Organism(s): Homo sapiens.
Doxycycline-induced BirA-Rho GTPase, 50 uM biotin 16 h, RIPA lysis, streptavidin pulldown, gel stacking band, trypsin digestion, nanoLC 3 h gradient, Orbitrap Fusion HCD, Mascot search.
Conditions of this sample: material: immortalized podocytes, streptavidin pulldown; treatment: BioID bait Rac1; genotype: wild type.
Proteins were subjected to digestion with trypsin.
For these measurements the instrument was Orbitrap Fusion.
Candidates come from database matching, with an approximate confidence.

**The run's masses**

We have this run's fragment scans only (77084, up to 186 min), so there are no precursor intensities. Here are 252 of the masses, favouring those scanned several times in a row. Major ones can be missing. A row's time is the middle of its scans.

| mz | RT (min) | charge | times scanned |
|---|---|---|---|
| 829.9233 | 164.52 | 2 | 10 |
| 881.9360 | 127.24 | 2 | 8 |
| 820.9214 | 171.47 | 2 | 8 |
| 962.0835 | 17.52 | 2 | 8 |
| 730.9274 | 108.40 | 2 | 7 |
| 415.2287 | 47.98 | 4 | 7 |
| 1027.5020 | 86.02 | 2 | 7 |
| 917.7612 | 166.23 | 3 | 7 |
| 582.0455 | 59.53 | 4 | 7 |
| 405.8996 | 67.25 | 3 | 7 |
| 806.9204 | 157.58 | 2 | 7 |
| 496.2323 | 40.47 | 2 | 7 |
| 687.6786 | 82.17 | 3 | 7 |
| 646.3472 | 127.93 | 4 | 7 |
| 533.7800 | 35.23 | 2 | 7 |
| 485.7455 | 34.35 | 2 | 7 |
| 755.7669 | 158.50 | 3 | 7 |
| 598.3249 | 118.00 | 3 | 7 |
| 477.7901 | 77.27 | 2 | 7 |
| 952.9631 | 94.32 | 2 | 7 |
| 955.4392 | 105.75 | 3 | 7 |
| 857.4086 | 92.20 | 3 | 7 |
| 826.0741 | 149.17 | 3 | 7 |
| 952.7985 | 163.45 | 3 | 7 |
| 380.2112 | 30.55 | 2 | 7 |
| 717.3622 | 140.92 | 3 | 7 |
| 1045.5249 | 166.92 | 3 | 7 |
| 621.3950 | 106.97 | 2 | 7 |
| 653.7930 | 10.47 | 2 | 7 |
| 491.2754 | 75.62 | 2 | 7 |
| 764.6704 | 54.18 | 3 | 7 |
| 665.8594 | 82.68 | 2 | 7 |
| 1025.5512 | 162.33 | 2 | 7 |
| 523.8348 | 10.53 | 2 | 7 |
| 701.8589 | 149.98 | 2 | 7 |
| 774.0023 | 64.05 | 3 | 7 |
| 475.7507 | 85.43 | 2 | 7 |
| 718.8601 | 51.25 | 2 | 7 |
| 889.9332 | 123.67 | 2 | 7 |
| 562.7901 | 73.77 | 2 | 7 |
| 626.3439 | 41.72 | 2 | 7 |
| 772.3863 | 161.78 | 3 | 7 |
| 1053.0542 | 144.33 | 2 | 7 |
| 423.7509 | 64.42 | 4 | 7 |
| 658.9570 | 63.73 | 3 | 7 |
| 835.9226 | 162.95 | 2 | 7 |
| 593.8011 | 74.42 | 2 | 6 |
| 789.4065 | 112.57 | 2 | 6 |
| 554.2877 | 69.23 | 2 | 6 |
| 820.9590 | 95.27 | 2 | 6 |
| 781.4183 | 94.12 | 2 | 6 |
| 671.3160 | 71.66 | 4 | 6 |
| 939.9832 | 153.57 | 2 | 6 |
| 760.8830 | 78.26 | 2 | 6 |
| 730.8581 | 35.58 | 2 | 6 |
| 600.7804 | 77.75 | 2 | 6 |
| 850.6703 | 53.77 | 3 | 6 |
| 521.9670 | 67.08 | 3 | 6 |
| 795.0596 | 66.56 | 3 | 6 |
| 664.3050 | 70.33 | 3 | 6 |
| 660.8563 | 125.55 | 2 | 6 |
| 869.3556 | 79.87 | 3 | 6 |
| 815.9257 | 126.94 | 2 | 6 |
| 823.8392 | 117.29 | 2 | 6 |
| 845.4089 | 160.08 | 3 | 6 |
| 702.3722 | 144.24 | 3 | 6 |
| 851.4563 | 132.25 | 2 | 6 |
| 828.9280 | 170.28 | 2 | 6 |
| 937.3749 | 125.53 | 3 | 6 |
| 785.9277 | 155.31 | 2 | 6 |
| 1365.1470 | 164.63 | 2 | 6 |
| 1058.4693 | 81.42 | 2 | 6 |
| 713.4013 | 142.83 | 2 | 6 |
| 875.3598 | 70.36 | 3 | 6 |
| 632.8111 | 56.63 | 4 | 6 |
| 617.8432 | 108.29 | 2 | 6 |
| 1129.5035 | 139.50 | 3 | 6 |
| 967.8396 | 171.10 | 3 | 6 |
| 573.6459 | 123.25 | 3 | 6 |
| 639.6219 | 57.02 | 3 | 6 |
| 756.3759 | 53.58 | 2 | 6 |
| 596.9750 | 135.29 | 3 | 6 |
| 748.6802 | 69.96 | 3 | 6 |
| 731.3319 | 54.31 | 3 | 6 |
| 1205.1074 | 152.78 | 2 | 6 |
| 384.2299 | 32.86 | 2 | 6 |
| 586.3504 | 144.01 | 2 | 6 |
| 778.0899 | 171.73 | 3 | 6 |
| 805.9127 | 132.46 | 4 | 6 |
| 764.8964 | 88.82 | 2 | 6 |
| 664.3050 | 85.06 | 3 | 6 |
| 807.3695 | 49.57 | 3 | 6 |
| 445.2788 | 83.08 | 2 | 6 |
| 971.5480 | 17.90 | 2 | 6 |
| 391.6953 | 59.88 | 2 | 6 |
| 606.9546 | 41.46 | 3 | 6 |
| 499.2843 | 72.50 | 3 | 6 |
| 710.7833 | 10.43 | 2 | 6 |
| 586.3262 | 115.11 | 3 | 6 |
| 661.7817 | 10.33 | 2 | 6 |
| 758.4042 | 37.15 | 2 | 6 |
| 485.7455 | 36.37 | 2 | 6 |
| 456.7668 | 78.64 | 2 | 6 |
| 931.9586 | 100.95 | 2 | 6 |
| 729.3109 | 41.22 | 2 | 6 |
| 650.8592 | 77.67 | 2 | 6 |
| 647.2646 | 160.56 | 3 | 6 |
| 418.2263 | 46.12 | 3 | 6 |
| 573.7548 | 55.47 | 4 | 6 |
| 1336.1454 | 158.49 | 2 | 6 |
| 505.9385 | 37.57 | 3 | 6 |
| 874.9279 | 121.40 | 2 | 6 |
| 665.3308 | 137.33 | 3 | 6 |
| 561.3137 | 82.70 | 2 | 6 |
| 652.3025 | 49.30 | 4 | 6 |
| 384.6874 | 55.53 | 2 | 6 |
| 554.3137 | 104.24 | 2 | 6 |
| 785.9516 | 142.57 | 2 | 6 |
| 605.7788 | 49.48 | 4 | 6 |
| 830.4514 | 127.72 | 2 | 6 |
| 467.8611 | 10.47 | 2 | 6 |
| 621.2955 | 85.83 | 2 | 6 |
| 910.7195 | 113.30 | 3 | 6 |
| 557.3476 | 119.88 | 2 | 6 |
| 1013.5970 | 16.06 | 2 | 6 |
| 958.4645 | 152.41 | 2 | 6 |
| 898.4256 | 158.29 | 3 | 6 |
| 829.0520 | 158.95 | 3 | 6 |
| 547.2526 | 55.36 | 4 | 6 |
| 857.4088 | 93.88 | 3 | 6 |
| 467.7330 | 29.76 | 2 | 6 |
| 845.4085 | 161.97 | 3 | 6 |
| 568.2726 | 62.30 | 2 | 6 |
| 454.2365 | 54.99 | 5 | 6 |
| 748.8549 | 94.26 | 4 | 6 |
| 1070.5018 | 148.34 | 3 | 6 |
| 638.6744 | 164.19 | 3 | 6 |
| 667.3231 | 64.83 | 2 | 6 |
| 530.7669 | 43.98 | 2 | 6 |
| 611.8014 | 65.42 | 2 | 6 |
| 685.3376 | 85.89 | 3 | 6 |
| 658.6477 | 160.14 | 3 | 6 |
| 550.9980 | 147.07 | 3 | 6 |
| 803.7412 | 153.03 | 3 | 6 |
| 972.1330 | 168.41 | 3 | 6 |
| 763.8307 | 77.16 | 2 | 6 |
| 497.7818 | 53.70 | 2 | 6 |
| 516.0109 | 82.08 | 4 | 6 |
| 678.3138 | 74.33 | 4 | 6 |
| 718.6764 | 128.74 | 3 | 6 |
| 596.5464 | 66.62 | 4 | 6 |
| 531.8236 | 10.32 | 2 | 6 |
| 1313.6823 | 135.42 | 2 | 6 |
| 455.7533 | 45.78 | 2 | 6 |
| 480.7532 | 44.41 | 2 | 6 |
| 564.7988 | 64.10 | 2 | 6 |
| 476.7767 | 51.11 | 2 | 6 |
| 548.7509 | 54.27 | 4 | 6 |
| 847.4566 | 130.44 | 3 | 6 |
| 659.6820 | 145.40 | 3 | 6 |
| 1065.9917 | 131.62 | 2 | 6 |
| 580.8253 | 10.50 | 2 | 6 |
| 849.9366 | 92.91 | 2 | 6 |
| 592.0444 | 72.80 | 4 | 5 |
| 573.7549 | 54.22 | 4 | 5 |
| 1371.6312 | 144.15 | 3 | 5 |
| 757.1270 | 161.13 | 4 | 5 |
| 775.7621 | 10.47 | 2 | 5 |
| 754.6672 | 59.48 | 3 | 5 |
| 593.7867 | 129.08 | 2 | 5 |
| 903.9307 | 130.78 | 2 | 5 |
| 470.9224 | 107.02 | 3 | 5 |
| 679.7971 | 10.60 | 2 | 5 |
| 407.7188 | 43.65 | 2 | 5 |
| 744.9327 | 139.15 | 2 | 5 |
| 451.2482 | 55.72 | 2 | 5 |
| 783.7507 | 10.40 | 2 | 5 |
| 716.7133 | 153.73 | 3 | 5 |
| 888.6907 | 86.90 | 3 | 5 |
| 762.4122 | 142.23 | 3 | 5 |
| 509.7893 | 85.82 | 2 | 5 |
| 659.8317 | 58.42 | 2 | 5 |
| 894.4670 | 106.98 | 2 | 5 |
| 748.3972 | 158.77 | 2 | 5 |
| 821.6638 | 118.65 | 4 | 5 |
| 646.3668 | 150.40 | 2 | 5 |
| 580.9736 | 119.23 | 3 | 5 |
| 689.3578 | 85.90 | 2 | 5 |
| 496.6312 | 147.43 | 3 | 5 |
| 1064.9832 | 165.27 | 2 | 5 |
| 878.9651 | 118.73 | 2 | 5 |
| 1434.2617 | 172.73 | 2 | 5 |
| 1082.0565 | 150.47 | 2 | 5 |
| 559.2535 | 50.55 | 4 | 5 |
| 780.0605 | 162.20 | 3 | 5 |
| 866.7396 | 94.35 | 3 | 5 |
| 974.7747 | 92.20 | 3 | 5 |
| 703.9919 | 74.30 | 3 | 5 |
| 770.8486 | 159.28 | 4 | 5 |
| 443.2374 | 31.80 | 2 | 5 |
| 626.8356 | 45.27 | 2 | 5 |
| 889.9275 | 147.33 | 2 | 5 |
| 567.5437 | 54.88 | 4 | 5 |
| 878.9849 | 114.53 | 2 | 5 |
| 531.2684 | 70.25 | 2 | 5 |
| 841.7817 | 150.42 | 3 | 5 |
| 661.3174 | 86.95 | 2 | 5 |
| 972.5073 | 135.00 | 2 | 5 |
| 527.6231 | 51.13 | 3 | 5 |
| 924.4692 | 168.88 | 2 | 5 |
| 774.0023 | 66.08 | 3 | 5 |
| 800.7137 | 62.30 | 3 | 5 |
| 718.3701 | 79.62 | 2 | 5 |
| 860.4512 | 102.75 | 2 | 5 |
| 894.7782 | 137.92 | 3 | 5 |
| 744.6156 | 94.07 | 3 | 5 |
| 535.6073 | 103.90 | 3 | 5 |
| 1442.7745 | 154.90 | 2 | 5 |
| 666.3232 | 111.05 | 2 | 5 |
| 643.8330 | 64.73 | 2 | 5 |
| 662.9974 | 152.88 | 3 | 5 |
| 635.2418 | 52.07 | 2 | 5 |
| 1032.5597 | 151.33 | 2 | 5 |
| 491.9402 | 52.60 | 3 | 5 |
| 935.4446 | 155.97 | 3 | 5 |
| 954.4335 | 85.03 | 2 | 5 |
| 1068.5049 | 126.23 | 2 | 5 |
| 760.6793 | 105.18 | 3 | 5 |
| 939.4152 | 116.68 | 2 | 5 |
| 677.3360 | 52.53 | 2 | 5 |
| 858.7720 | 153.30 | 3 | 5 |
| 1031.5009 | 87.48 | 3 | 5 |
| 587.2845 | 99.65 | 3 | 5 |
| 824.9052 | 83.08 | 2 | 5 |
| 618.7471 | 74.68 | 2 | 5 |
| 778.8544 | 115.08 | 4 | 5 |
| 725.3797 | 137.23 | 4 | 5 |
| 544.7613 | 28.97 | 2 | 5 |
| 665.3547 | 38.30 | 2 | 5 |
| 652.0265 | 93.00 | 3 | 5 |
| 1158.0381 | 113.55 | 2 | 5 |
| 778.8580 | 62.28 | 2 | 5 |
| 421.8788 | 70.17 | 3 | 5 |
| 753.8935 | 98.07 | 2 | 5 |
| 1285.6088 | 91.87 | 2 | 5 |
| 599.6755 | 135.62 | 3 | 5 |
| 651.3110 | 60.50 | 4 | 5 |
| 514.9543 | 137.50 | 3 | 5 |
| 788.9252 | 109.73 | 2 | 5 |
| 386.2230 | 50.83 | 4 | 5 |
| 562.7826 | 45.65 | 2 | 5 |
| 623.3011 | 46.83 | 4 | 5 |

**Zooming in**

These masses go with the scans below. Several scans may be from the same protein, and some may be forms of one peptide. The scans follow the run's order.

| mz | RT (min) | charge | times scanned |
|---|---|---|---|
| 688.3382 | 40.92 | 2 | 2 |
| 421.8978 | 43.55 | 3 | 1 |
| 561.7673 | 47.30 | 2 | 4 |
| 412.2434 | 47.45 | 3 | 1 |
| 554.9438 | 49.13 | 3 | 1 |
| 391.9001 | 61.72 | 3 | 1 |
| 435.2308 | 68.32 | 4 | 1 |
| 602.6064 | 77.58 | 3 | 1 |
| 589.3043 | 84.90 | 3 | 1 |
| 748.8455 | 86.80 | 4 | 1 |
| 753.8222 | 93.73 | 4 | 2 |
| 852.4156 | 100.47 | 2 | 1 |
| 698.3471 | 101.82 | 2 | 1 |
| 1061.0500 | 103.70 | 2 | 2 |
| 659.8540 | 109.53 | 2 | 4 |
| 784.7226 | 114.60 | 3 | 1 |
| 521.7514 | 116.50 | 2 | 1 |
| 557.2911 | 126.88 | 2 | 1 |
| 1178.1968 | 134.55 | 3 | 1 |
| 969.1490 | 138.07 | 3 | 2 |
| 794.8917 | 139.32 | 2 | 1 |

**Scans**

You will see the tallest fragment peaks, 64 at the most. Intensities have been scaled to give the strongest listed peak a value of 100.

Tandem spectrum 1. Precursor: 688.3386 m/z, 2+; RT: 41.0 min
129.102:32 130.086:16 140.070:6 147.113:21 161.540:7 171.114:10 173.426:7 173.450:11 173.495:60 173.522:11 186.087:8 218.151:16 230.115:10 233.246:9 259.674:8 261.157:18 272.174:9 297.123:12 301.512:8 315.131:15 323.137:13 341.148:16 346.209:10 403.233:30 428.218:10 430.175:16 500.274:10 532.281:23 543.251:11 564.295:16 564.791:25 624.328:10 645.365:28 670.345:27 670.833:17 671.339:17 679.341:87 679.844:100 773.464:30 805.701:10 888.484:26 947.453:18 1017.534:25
Match: ETQEDKLEGGAAK [99%]
Fragment ions:
129.10 y1-H2O
130.09 y1-NH3
147.11 y1
186.09 internal-GGA
218.15 y2
230.12 internal-TQ
315.13 internal-EGGA
341.15 b3-H2O
346.21 y4
403.23 y5
532.28 y6
564.30 y11-H2O(2+)
564.79 y11-NH3(2+)
645.37 y7
679.34 prec-H2O(2+)
679.84 prec-NH3(2+)
773.46 y8
888.48 y9
1017.53 y10

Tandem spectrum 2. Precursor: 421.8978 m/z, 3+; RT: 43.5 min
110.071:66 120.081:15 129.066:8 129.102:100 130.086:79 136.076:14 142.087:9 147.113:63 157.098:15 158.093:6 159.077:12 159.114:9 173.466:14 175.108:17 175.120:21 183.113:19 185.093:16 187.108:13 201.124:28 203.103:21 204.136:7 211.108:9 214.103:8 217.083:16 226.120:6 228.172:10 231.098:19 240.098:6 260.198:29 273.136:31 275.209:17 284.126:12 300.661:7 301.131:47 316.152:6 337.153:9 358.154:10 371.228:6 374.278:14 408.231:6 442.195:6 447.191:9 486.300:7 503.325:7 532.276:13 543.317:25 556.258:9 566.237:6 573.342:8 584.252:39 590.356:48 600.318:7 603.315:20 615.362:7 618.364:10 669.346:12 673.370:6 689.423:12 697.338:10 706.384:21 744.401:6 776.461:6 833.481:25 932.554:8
Match: TTEVGSVSEVKK [99%]
Fragment ions:
129.10 y1-H2O
130.09 y1-NH3
147.11 y1
175.11 a2
185.09 b2-H2O
203.10 b2
275.21 y2
316.15 internal-VSE
374.28 y3
408.23 y8-H2O(2+)
486.30 y4-NH3
503.33 y4
590.36 y5
689.42 y6
776.46 y7
833.48 y8
932.55 y9

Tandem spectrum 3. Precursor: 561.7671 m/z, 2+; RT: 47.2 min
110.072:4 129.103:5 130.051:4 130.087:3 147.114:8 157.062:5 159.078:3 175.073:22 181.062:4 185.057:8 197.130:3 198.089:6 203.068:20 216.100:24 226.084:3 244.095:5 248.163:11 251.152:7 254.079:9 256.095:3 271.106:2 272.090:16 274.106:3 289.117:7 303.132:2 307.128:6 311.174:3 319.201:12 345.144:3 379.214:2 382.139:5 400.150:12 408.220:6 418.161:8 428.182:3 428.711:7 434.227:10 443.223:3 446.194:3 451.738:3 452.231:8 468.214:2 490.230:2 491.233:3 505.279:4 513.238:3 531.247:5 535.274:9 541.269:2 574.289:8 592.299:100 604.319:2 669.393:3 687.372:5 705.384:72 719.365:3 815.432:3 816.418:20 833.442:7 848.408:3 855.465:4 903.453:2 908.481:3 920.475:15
Match: DSSQLGTDATK [99%]
Fragment ions:
129.10 y1-H2O
130.09 y1-NH3
147.11 y1
159.08 internal-GT
175.07 a2
185.06 b2-H2O
198.09 internal-SQ-H2O
203.07 b2
216.10 internal-SQ
248.16 y2
256.10 internal-GTD-H2O
272.09 b3-H2O
274.11 internal-GTD
303.13 internal-SSQ
319.20 y3
345.14 internal-GTDA
400.15 b4-H2O
408.22 y8-H2O(2+)
418.16 b4
434.23 y4
451.74 y9-H2O(2+)
452.23 y9-NH3(2+)
513.24 b5-H2O
531.25 b5
535.27 y5
574.29 y6-H2O
592.30 y6
687.37 y7-H2O
705.38 y7
815.43 y8-H2O
816.42 y8-NH3
833.44 y8
903.45 y9-NH3
920.48 y9

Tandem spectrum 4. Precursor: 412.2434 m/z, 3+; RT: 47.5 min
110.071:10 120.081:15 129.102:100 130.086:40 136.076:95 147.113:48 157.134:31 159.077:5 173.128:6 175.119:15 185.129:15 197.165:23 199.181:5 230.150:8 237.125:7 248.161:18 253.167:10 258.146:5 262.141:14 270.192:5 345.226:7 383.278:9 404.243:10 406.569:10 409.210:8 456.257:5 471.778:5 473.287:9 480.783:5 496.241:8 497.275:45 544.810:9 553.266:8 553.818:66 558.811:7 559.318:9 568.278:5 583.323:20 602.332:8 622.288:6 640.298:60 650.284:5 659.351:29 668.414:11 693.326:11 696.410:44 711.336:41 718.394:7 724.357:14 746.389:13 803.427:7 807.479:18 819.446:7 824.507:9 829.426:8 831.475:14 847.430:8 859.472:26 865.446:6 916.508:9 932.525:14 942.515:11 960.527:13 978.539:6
Match: KILRPSEYTK [99%]
Fragment ions:
129.10 y1-H2O
130.09 y1-NH3
136.08 Y immonium
147.11 y1
230.15 y2-H2O
248.16 y2
383.28 internal-ILR
404.24 b7-NH3(2+)
406.57 prec-NH3(3+)
497.28 y8(2+)
544.81 b9(2+)
553.82 y9(2+)
724.36 y6
807.48 b7-NH3
824.51 b7

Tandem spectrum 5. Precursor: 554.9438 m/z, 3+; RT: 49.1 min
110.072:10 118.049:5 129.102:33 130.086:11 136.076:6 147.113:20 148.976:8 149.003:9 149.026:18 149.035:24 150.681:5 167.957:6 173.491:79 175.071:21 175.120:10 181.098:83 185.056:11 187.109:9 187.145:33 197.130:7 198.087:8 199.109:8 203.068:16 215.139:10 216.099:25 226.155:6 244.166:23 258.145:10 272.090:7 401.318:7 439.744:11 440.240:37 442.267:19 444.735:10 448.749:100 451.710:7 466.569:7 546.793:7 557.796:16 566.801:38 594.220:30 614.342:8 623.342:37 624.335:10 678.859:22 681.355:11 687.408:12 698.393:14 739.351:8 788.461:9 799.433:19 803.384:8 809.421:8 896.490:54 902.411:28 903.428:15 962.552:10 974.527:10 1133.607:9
Match: DSSQLGTDATK(cm)EKPK [35%]; or DSSQLGTDATKEK(cm)PK [35%]
Fragment ions, assuming the first:
129.10 y1-H2O
130.09 y1-NH3
147.11 y1
175.07 a2
185.06 b2-H2O
203.07 b2
226.16 y2-H2O
244.17 y2
272.09 b3-H2O
557.80 y10-H2O(2+)
566.80 y10(2+)
614.34 y11-H2O(2+)
623.34 y11(2+)
678.86 y12-NH3(2+)
687.41 y5
788.46 y6
974.53 y8

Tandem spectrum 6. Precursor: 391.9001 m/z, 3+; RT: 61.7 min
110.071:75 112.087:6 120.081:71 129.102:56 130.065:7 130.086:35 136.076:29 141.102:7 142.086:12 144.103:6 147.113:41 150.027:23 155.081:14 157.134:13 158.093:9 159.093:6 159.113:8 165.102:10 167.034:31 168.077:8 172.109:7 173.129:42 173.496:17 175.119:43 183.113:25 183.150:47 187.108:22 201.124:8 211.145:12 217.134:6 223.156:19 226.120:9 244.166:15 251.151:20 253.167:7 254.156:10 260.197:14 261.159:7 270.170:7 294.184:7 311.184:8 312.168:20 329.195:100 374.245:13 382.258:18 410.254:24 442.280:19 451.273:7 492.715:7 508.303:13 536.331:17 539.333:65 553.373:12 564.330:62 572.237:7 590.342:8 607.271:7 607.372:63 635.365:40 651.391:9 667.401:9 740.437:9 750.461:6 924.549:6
Match: RPGVPGAPLPGR [99%]
Fragment ions:
112.09 R-NH3 immonium
158.09 y1-NH3
165.10 y3(2+)
175.12 y1
226.12 internal-PGA
254.16 b5(2+)
270.17 y5(2+)
311.18 b3
312.17 y3-NH3
329.20 y3
382.26 a4
410.25 b4
442.28 y4
536.33 a6
539.33 y5
564.33 b6
607.37 a7
635.37 b7
924.55 b10-H2O

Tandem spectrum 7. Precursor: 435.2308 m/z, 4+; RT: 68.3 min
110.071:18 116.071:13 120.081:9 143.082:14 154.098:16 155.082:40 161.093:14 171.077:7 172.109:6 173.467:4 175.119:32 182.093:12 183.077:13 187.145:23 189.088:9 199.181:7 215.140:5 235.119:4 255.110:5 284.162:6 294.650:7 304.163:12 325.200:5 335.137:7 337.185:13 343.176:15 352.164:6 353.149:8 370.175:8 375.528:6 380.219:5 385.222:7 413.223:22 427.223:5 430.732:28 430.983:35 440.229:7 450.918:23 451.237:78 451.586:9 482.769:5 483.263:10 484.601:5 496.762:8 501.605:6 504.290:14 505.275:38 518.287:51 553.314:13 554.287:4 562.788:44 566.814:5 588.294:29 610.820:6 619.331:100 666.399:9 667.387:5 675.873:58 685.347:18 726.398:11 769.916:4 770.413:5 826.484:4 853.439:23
Match: QASTLIDRPAPHFER [99%]
Fragment ions:
110.07 H immonium
120.08 F immonium
161.09 internal-ST-CO
171.08 internal-ST-H2O
172.11 a2
175.12 y1
182.09 b2-H2O
183.08 b2-NH3
187.15 internal-TL-CO
189.09 internal-ST
215.14 internal-TL
235.12 internal-PH
294.65 y4(2+)
304.16 y2
325.20 internal-RPA
337.19 y8(3+)
343.18 y5(2+)
370.18 b4-H2O
375.53 y9(3+)
385.22 internal-IDR
413.22 y10(3+)
427.22 y7(2+)
430.73 prec-H2O(4+)
430.98 prec-NH3(4+)
440.23 internal-DRPA
450.92 y11(3+)
451.24 y3
482.77 b9-H2O(2+)
483.26 b5-H2O
484.60 y12(3+)
496.76 y8-NH3(2+)
505.28 y8(2+)
518.29 b10-H2O(2+)
562.79 y9(2+)
566.81 b11-H2O(2+)
588.29 y4
610.82 y10-NH3(2+)
619.33 y10(2+)
675.87 y11(2+)
685.35 y5
726.40 y12(2+)
769.92 y13(2+)
770.41 y13(2+) iso1
853.44 y7

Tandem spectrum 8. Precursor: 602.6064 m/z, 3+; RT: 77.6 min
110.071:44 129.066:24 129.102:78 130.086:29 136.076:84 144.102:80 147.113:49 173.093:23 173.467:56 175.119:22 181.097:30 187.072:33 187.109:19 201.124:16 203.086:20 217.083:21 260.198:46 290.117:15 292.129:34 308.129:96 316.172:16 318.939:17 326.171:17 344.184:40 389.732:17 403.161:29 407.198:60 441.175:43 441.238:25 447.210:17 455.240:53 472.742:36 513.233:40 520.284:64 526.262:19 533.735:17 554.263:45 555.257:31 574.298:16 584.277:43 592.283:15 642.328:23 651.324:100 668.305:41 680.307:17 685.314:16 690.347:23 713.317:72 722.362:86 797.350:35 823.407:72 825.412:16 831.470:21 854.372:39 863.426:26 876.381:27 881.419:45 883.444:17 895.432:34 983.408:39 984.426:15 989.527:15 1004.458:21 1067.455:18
Match: SSEHINEGETAMLVC(cm)K [99%]
Fragment ions:
110.07 H immonium
129.10 y1-H2O
130.09 y1-NH3
147.11 y1
290.12 y2-H2O
308.13 y2
316.17 internal-AML
326.17 y5(2+)
407.20 y3
441.18 b4
520.28 y4
526.26 a5
533.74 b10-H2O(2+)
554.26 b5
651.32 y5
668.31 b6
722.36 y6
797.35 b7
823.41 y7
854.37 b8
983.41 b9

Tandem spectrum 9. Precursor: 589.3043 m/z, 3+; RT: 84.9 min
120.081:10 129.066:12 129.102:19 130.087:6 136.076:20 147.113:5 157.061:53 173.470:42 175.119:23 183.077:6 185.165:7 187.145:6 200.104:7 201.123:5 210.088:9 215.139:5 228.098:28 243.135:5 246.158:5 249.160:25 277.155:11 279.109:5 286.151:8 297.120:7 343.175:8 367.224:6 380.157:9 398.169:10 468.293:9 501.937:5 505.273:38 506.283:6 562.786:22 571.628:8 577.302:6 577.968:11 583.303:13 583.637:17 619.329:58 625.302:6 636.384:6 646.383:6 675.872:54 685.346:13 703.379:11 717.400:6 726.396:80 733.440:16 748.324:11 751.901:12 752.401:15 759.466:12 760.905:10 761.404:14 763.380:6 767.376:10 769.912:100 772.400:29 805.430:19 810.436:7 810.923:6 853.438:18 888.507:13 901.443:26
Against scan 7, the neutral mass is about 28.00 Da heavier. The peaks in common include scan 7's y5(2+), y7, y8(2+), y9(2+), y10(2+), y11(2+), y12(2+) and y13(2+).
Match: (fo)-QASTLIDRPAPHFER [85%]
Fragment ions:
120.08 F immonium
129.07 a1
157.06 b1
175.12 y1
187.15 internal-TL-CO
200.10 a2
210.09 b2-H2O
215.14 internal-TL
228.10 b2
286.15 y2-H2O
297.12 b3-H2O
343.18 y5(2+)
398.17 b4-H2O
505.27 y8(2+)
562.79 y9(2+)
583.30 prec-H2O(3+)
583.64 prec-NH3(3+)
619.33 y10(2+)
675.87 y11(2+)
685.35 y5
726.40 y12(2+)
760.91 y13-H2O(2+)
761.40 y13-NH3(2+)
769.91 y13(2+)
805.43 y14(2+)
853.44 y7

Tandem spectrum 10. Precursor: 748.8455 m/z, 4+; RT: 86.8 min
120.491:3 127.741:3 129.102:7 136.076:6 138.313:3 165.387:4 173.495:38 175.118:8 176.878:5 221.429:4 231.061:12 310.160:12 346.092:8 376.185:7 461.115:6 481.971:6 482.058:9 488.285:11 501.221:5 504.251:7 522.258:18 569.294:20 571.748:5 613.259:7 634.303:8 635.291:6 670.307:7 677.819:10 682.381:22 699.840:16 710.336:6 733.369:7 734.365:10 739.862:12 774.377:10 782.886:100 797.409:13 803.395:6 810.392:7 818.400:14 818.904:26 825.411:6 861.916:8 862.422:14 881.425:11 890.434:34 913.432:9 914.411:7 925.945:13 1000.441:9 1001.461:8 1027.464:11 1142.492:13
Match: KPEDVLDDDDAGSAPLK(bio)SSGQHQNDK [90%]
Fragment ions:
129.10 y1-H2O
231.06 internal-DD
346.09 internal-DDD
376.19 y3
461.12 internal-DDDD
504.25 y4
522.26 y12(3+)
569.29 b5
571.75 b10(2+)
677.82 y10(2+)
682.38 b6
734.37 y11(2+)
774.38 y12-NH3(2+)
782.89 y12(2+)
797.41 b7
818.40 y13(2+)
818.90 y13(2+) iso1
861.92 y14(2+)
862.42 y14(2+) iso1
881.43 y15-H2O(2+)
890.43 y15(2+)
913.43 y8
925.95 y16(2+)
1000.44 y9
1027.46 b9
1142.49 b10

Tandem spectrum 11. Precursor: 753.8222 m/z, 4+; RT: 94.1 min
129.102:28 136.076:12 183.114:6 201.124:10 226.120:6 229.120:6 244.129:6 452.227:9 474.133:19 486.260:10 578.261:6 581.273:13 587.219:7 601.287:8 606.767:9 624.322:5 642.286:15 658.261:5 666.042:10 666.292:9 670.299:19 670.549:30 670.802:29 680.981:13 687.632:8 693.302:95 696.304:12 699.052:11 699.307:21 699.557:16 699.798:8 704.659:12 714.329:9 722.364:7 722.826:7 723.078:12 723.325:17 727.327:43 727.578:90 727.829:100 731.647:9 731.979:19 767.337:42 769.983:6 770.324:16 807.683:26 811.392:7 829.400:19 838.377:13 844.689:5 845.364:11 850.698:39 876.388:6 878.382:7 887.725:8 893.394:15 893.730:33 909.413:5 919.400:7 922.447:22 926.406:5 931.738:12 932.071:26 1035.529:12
Match: unassigned

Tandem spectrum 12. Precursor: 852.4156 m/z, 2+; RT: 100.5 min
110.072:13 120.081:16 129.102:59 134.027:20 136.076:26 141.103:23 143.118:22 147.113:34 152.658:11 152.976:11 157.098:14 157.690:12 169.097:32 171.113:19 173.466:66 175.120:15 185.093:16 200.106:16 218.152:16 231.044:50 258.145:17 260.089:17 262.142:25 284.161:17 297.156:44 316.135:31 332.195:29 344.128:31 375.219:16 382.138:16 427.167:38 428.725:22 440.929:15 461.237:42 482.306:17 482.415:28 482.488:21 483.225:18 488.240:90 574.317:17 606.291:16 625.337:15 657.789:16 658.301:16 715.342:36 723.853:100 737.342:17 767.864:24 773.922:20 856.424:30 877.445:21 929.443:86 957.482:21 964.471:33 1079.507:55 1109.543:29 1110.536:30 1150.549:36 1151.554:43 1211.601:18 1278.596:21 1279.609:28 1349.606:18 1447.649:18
Match: GLSPAQADS(fo)QFLENAK [60%]
Fragment ions:
120.08 F immonium
129.10 y1-H2O
143.12 a2
147.11 y1
171.11 b2
218.15 y2
258.15 b3
297.16 internal-PAQ
332.20 y3
461.24 y4
574.32 y5
625.34 b7
715.34 y13-NH3(2+)
723.85 y13(2+)
964.47 y8
1079.51 y9
1150.55 y10
1151.55 y10 iso1
1278.60 y11
1279.61 y11 iso1
1349.61 y12

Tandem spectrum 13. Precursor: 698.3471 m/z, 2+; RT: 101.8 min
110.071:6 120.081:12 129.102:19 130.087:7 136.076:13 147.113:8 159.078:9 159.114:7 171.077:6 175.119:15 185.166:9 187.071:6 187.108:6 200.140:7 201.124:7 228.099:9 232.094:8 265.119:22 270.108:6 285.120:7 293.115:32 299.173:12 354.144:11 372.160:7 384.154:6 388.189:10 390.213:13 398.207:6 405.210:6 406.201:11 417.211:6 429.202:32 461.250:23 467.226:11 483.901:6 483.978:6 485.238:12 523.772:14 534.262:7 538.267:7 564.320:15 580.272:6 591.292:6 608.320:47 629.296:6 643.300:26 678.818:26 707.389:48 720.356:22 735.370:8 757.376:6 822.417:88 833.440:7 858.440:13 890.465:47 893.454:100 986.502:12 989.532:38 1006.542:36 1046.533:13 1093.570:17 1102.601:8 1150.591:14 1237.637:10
Match: GTSGSLADVFANTR [99%]
Fragment ions:
120.08 F immonium
159.08 b2
175.12 y1
187.07 internal-AD
201.12 internal-SL
228.10 b3-H2O
232.09 internal-SGS
285.12 b4-H2O
390.21 y3
461.25 y4
485.24 b6-H2O
591.29 y5-NH3
608.32 y5
707.39 y6
822.42 y7
893.45 y8
1006.54 y9
1093.57 y10
1150.59 y11
1237.64 y12

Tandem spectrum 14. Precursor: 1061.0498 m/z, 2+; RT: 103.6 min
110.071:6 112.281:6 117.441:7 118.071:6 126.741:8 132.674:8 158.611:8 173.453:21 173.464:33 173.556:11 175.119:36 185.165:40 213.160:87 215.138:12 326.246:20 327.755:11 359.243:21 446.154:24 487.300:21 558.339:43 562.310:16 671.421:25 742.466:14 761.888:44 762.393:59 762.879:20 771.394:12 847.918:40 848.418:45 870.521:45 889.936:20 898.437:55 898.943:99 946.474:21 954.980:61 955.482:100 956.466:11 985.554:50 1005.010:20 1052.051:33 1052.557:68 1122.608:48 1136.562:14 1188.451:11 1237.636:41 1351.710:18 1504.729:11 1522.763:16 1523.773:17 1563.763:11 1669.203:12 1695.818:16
Match: IVITGDGDIDHDQALAQAIR [99%]
Fragment ions:
110.07 H immonium
175.12 y1
185.17 a2
213.16 b2
215.14 internal-IT
326.25 b3
359.24 y3
487.30 y4
558.34 y5
671.42 y6
742.47 y7
761.89 y14(2+)
762.39 y14(2+) iso1
771.39 b8
847.92 y16(2+)
848.42 y16(2+) iso1
870.52 y8
889.94 y17-NH3(2+)
898.44 y17(2+)
898.94 y17(2+) iso1
946.47 y18-NH3(2+)
954.98 y18(2+)
955.48 y18(2+) iso1
985.55 y9
1052.05 prec-H2O(2+)
1052.56 prec-NH3(2+)
1122.61 y10
1136.56 b11
1237.64 y11
1522.76 y14
1523.77 y14 iso1
1563.76 b15

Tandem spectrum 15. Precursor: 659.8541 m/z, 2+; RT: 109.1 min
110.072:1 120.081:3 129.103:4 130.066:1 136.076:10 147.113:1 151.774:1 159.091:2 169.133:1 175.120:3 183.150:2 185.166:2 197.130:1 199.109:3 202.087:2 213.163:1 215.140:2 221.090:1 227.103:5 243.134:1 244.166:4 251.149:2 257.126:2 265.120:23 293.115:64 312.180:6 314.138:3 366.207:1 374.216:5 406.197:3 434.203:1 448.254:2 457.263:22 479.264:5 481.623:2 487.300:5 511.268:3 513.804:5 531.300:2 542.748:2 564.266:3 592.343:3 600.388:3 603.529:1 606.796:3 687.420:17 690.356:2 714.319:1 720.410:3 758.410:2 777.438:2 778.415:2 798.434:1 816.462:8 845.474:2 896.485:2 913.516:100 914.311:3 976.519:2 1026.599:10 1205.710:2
Match: YEIPESLLAQR [99%]
Fragment ions:
136.08 Y immonium
175.12 y1
199.11 internal-PE-CO
215.14 internal-EI-CO
227.10 internal-PE
243.13 internal-EI
265.12 a2
293.12 b2
314.14 internal-PES
374.22 y3
406.20 b3
448.25 y8-H2O(2+)
457.26 y8(2+)
487.30 y4
513.80 y9(2+)
600.39 y5
687.42 y6
816.46 y7
896.49 y8-NH3
913.52 y8
1026.60 y9

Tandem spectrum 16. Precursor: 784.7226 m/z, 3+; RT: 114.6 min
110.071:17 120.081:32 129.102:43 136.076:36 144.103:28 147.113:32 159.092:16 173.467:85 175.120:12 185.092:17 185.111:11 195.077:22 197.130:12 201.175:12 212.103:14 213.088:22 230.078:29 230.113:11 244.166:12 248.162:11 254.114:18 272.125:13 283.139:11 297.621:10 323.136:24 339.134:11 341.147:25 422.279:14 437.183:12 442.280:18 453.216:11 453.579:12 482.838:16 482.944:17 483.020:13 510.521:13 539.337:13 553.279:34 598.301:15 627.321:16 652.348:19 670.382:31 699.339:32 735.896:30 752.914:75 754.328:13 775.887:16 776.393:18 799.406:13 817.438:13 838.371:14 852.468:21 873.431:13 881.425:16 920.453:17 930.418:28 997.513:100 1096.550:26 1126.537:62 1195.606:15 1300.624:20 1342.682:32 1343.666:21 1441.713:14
Match: ETQPGGQNVVFVDEGEMIFKK [90%]
Fragment ions:
120.08 F immonium
129.10 y1-H2O
147.11 y1
212.10 internal-PGG
213.09 b2-H2O
283.14 internal-QPG
341.15 b3-H2O
422.28 y3
553.28 internal-PGGQNV
598.30 y10(2+)
852.47 y7
920.45 y16(2+)
997.51 y18(2+)
1096.55 y9
1195.61 y10
1342.68 y11
1441.71 y12

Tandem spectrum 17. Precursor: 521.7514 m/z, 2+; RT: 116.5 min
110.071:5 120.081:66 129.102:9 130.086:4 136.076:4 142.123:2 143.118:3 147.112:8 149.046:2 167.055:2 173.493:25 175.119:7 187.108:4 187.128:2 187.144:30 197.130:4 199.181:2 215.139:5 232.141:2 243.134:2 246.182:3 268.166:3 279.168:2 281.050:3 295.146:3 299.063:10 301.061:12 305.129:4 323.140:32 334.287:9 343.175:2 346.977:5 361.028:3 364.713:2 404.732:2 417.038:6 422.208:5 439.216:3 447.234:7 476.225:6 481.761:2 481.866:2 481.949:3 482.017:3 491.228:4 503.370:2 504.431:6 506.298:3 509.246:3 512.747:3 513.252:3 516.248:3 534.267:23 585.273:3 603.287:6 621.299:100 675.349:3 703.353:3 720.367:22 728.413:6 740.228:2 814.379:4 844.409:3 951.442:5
Match: (fo)-FFVSSSQGR [85%]
Fragment ions:
120.08 F immonium
175.12 y1
187.11 internal-VS
232.14 y2
295.15 a2
305.13 b2-H2O
323.14 b2
343.18 y3-NH3
422.21 b3
447.23 y4
491.23 b4-H2O
509.25 b4
512.75 prec-H2O(2+)
513.25 prec-H2O(2+) iso1
516.25 y5-H2O
534.27 y5
603.29 y6-H2O
621.30 y6
720.37 y7

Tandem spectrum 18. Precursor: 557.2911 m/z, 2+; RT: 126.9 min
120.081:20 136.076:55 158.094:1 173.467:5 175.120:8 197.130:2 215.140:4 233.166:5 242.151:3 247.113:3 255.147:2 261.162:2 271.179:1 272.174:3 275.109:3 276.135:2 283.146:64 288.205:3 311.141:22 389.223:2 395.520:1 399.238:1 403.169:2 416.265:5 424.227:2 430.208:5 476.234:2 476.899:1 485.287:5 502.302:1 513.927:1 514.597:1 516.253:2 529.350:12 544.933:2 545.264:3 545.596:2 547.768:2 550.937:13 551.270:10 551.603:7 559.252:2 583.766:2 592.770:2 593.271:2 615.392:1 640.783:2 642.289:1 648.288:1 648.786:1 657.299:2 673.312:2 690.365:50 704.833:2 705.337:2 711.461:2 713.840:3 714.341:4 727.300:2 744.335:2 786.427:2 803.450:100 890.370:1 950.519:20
Match: YFLC(cm)LQLR [99%]
Fragment ions:
120.08 F immonium
136.08 Y immonium
158.09 y1-NH3
175.12 y1
233.17 internal-FL-CO
242.15 internal-LQ
247.11 internal-LC(cm)-CO
261.16 internal-FL
271.18 y2-NH3
275.11 internal-LC(cm)
283.15 a2
288.21 y2
311.14 b2
399.24 y3-NH3
403.17 internal-C(cm)LQ
416.27 y3
424.23 b3
516.25 internal-LC(cm)LQ
529.35 y4
690.37 y5
786.43 y6-NH3
803.45 y6
950.52 y7

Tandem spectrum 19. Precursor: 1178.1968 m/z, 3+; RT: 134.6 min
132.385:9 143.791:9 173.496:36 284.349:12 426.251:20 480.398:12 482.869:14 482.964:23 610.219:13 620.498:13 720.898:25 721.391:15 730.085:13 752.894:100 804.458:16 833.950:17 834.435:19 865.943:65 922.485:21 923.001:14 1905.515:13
Match: VDSDDQWGEYSC(cm)VFLPEPM(ox)GTANIQLHGPPR [60%]
Fragment ions:
426.25 y4
720.90 y14-CH4SO(2+)
752.89 y14(2+)
804.46 y7
865.94 y16(2+)
922.49 y17(2+)

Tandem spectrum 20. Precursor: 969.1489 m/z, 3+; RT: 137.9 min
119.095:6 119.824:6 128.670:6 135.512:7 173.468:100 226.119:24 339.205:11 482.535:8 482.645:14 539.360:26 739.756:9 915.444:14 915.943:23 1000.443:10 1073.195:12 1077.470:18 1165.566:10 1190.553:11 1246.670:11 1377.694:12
Match: VNGEVSHVDIDVLPQIIC(cm)C(cm)SEPPVVK [60%]
Fragment ions:
339.21 internal-LPQ
539.36 y5
1077.47 y9
1165.57 b11
1190.55 y10

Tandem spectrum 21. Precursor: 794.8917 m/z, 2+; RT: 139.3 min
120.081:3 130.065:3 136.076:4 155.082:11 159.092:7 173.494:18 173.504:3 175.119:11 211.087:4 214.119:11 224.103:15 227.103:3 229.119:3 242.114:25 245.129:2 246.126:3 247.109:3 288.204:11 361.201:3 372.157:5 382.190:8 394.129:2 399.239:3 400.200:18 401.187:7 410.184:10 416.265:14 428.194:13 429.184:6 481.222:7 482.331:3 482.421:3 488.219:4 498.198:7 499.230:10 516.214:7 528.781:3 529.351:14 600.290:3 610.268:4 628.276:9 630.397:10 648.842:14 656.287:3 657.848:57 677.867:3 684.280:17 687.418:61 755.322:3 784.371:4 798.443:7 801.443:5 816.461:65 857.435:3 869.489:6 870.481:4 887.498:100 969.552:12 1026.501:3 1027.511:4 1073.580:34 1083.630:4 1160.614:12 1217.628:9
Match: (pyro)-QYPGSWAEGTLQLR [99%]
Fragment ions:
136.08 Y immonium
155.08 internal-PG
159.09 W immonium
175.12 y1
224.10 internal-PGS-H2O
242.11 internal-PGS
247.11 a2
288.20 y2
372.16 b3
399.24 y3-NH3
401.19 a4
416.27 y3
428.19 internal-PGSW
429.18 b4
488.22 a5
498.20 b5-H2O
499.23 internal-PGSWA
516.21 b5
528.78 y9-NH3(2+)
529.35 y4
628.28 internal-PGSWAE
630.40 y5
648.84 y12-H2O(2+)
657.85 y12(2+)
684.28 b6-H2O
687.42 y6
755.32 b7-H2O
798.44 y7-H2O
816.46 y7
869.49 y8-H2O
870.48 y8-NH3
887.50 y8
1073.58 y9
1160.61 y10
1217.63 y11

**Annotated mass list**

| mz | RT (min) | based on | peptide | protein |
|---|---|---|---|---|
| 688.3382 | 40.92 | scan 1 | ETQEDKLEGGAAK | EPB41L2 |
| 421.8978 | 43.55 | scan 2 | TTEVGSVSEVKK | EPB41L2 |
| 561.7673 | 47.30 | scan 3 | DSSQLGTDATK | EPB41L2 |
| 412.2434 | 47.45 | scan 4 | KILRPSEYTK | SYTL4 |
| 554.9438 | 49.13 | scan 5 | DSSQLGTDATK(cm)EKPK (only a guess) | EPB41L2, if the peptide is right |
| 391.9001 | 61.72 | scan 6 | RPGVPGAPLPGR | DIP2B |
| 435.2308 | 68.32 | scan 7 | QASTLIDRPAPHFER | EPB41L2 |
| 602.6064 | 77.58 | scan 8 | SSEHINEGETAMLVC(cm)K | BSG |
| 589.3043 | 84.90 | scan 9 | (fo)-QASTLIDRPAPHFER | EPB41L2 |
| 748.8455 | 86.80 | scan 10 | KPEDVLDDDDAGSAPLK(bio)SSGQHQNDK | BSG |
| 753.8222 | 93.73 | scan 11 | not assigned | - |
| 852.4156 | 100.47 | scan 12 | GLSPAQADS(fo)QFLENAK (uncertain) | EPB41L2, if the peptide is right |
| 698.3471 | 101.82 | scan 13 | GTSGSLADVFANTR | DIP2B |
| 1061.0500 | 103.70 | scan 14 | IVITGDGDIDHDQALAQAIR | EPB41L2 |
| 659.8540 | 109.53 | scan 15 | YEIPESLLAQR | SYTL4 |
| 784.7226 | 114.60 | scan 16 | ETQPGGQNVVFVDEGEMIFKK | SYTL4 |
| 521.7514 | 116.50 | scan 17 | (fo)-FFVSSSQGR | BSG |
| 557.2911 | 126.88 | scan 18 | YFLC(cm)LQLR | EPB41L2 |
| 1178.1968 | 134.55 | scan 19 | VDSDDQWGEYSC(cm)VFLPEPM(ox)GTANIQLHGPPR (uncertain) | BSG, if the peptide is right |
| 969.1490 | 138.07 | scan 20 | VNGEVSHVDIDVLPQIIC(cm)C(cm)SEPPVVK (uncertain) | EPB41L2, if the peptide is right |
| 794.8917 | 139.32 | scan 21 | (pyro)-QYPGSWAEGTLQLR | SYTL4 |

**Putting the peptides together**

- Scans 1, 2, 3, 7, 9, 14 and 18: 6 peptides of Band 4.1-like protein 2 (EPB41L2, O43491). These scans cover residues 2-24, 179-191, 311-318, 527-541 and 958-977 of its 1005 residues. Scans 5, 12 and 20 may belong here too.
- Scans 4, 15, 16 and 21: 4 peptides of Synaptotagmin-like protein 4 (SYTL4, Q96C24). These scans cover residues 240-260, 264-273, 430-440 and 648-661 of its 671 residues.
- Scans 6 and 13: 2 peptides of Disco-interacting protein 2 homolog B (DIP2B, Q9P265). These scans cover residues 199-212 and 683-694 of its 1576 residues.
- Scans 8, 10 and 17: 3 peptides of Basigin (BSG, P35613). These scans cover residues 228-243, 274-282 and 350-375 of its 385 residues. Scan 19 may belong here too.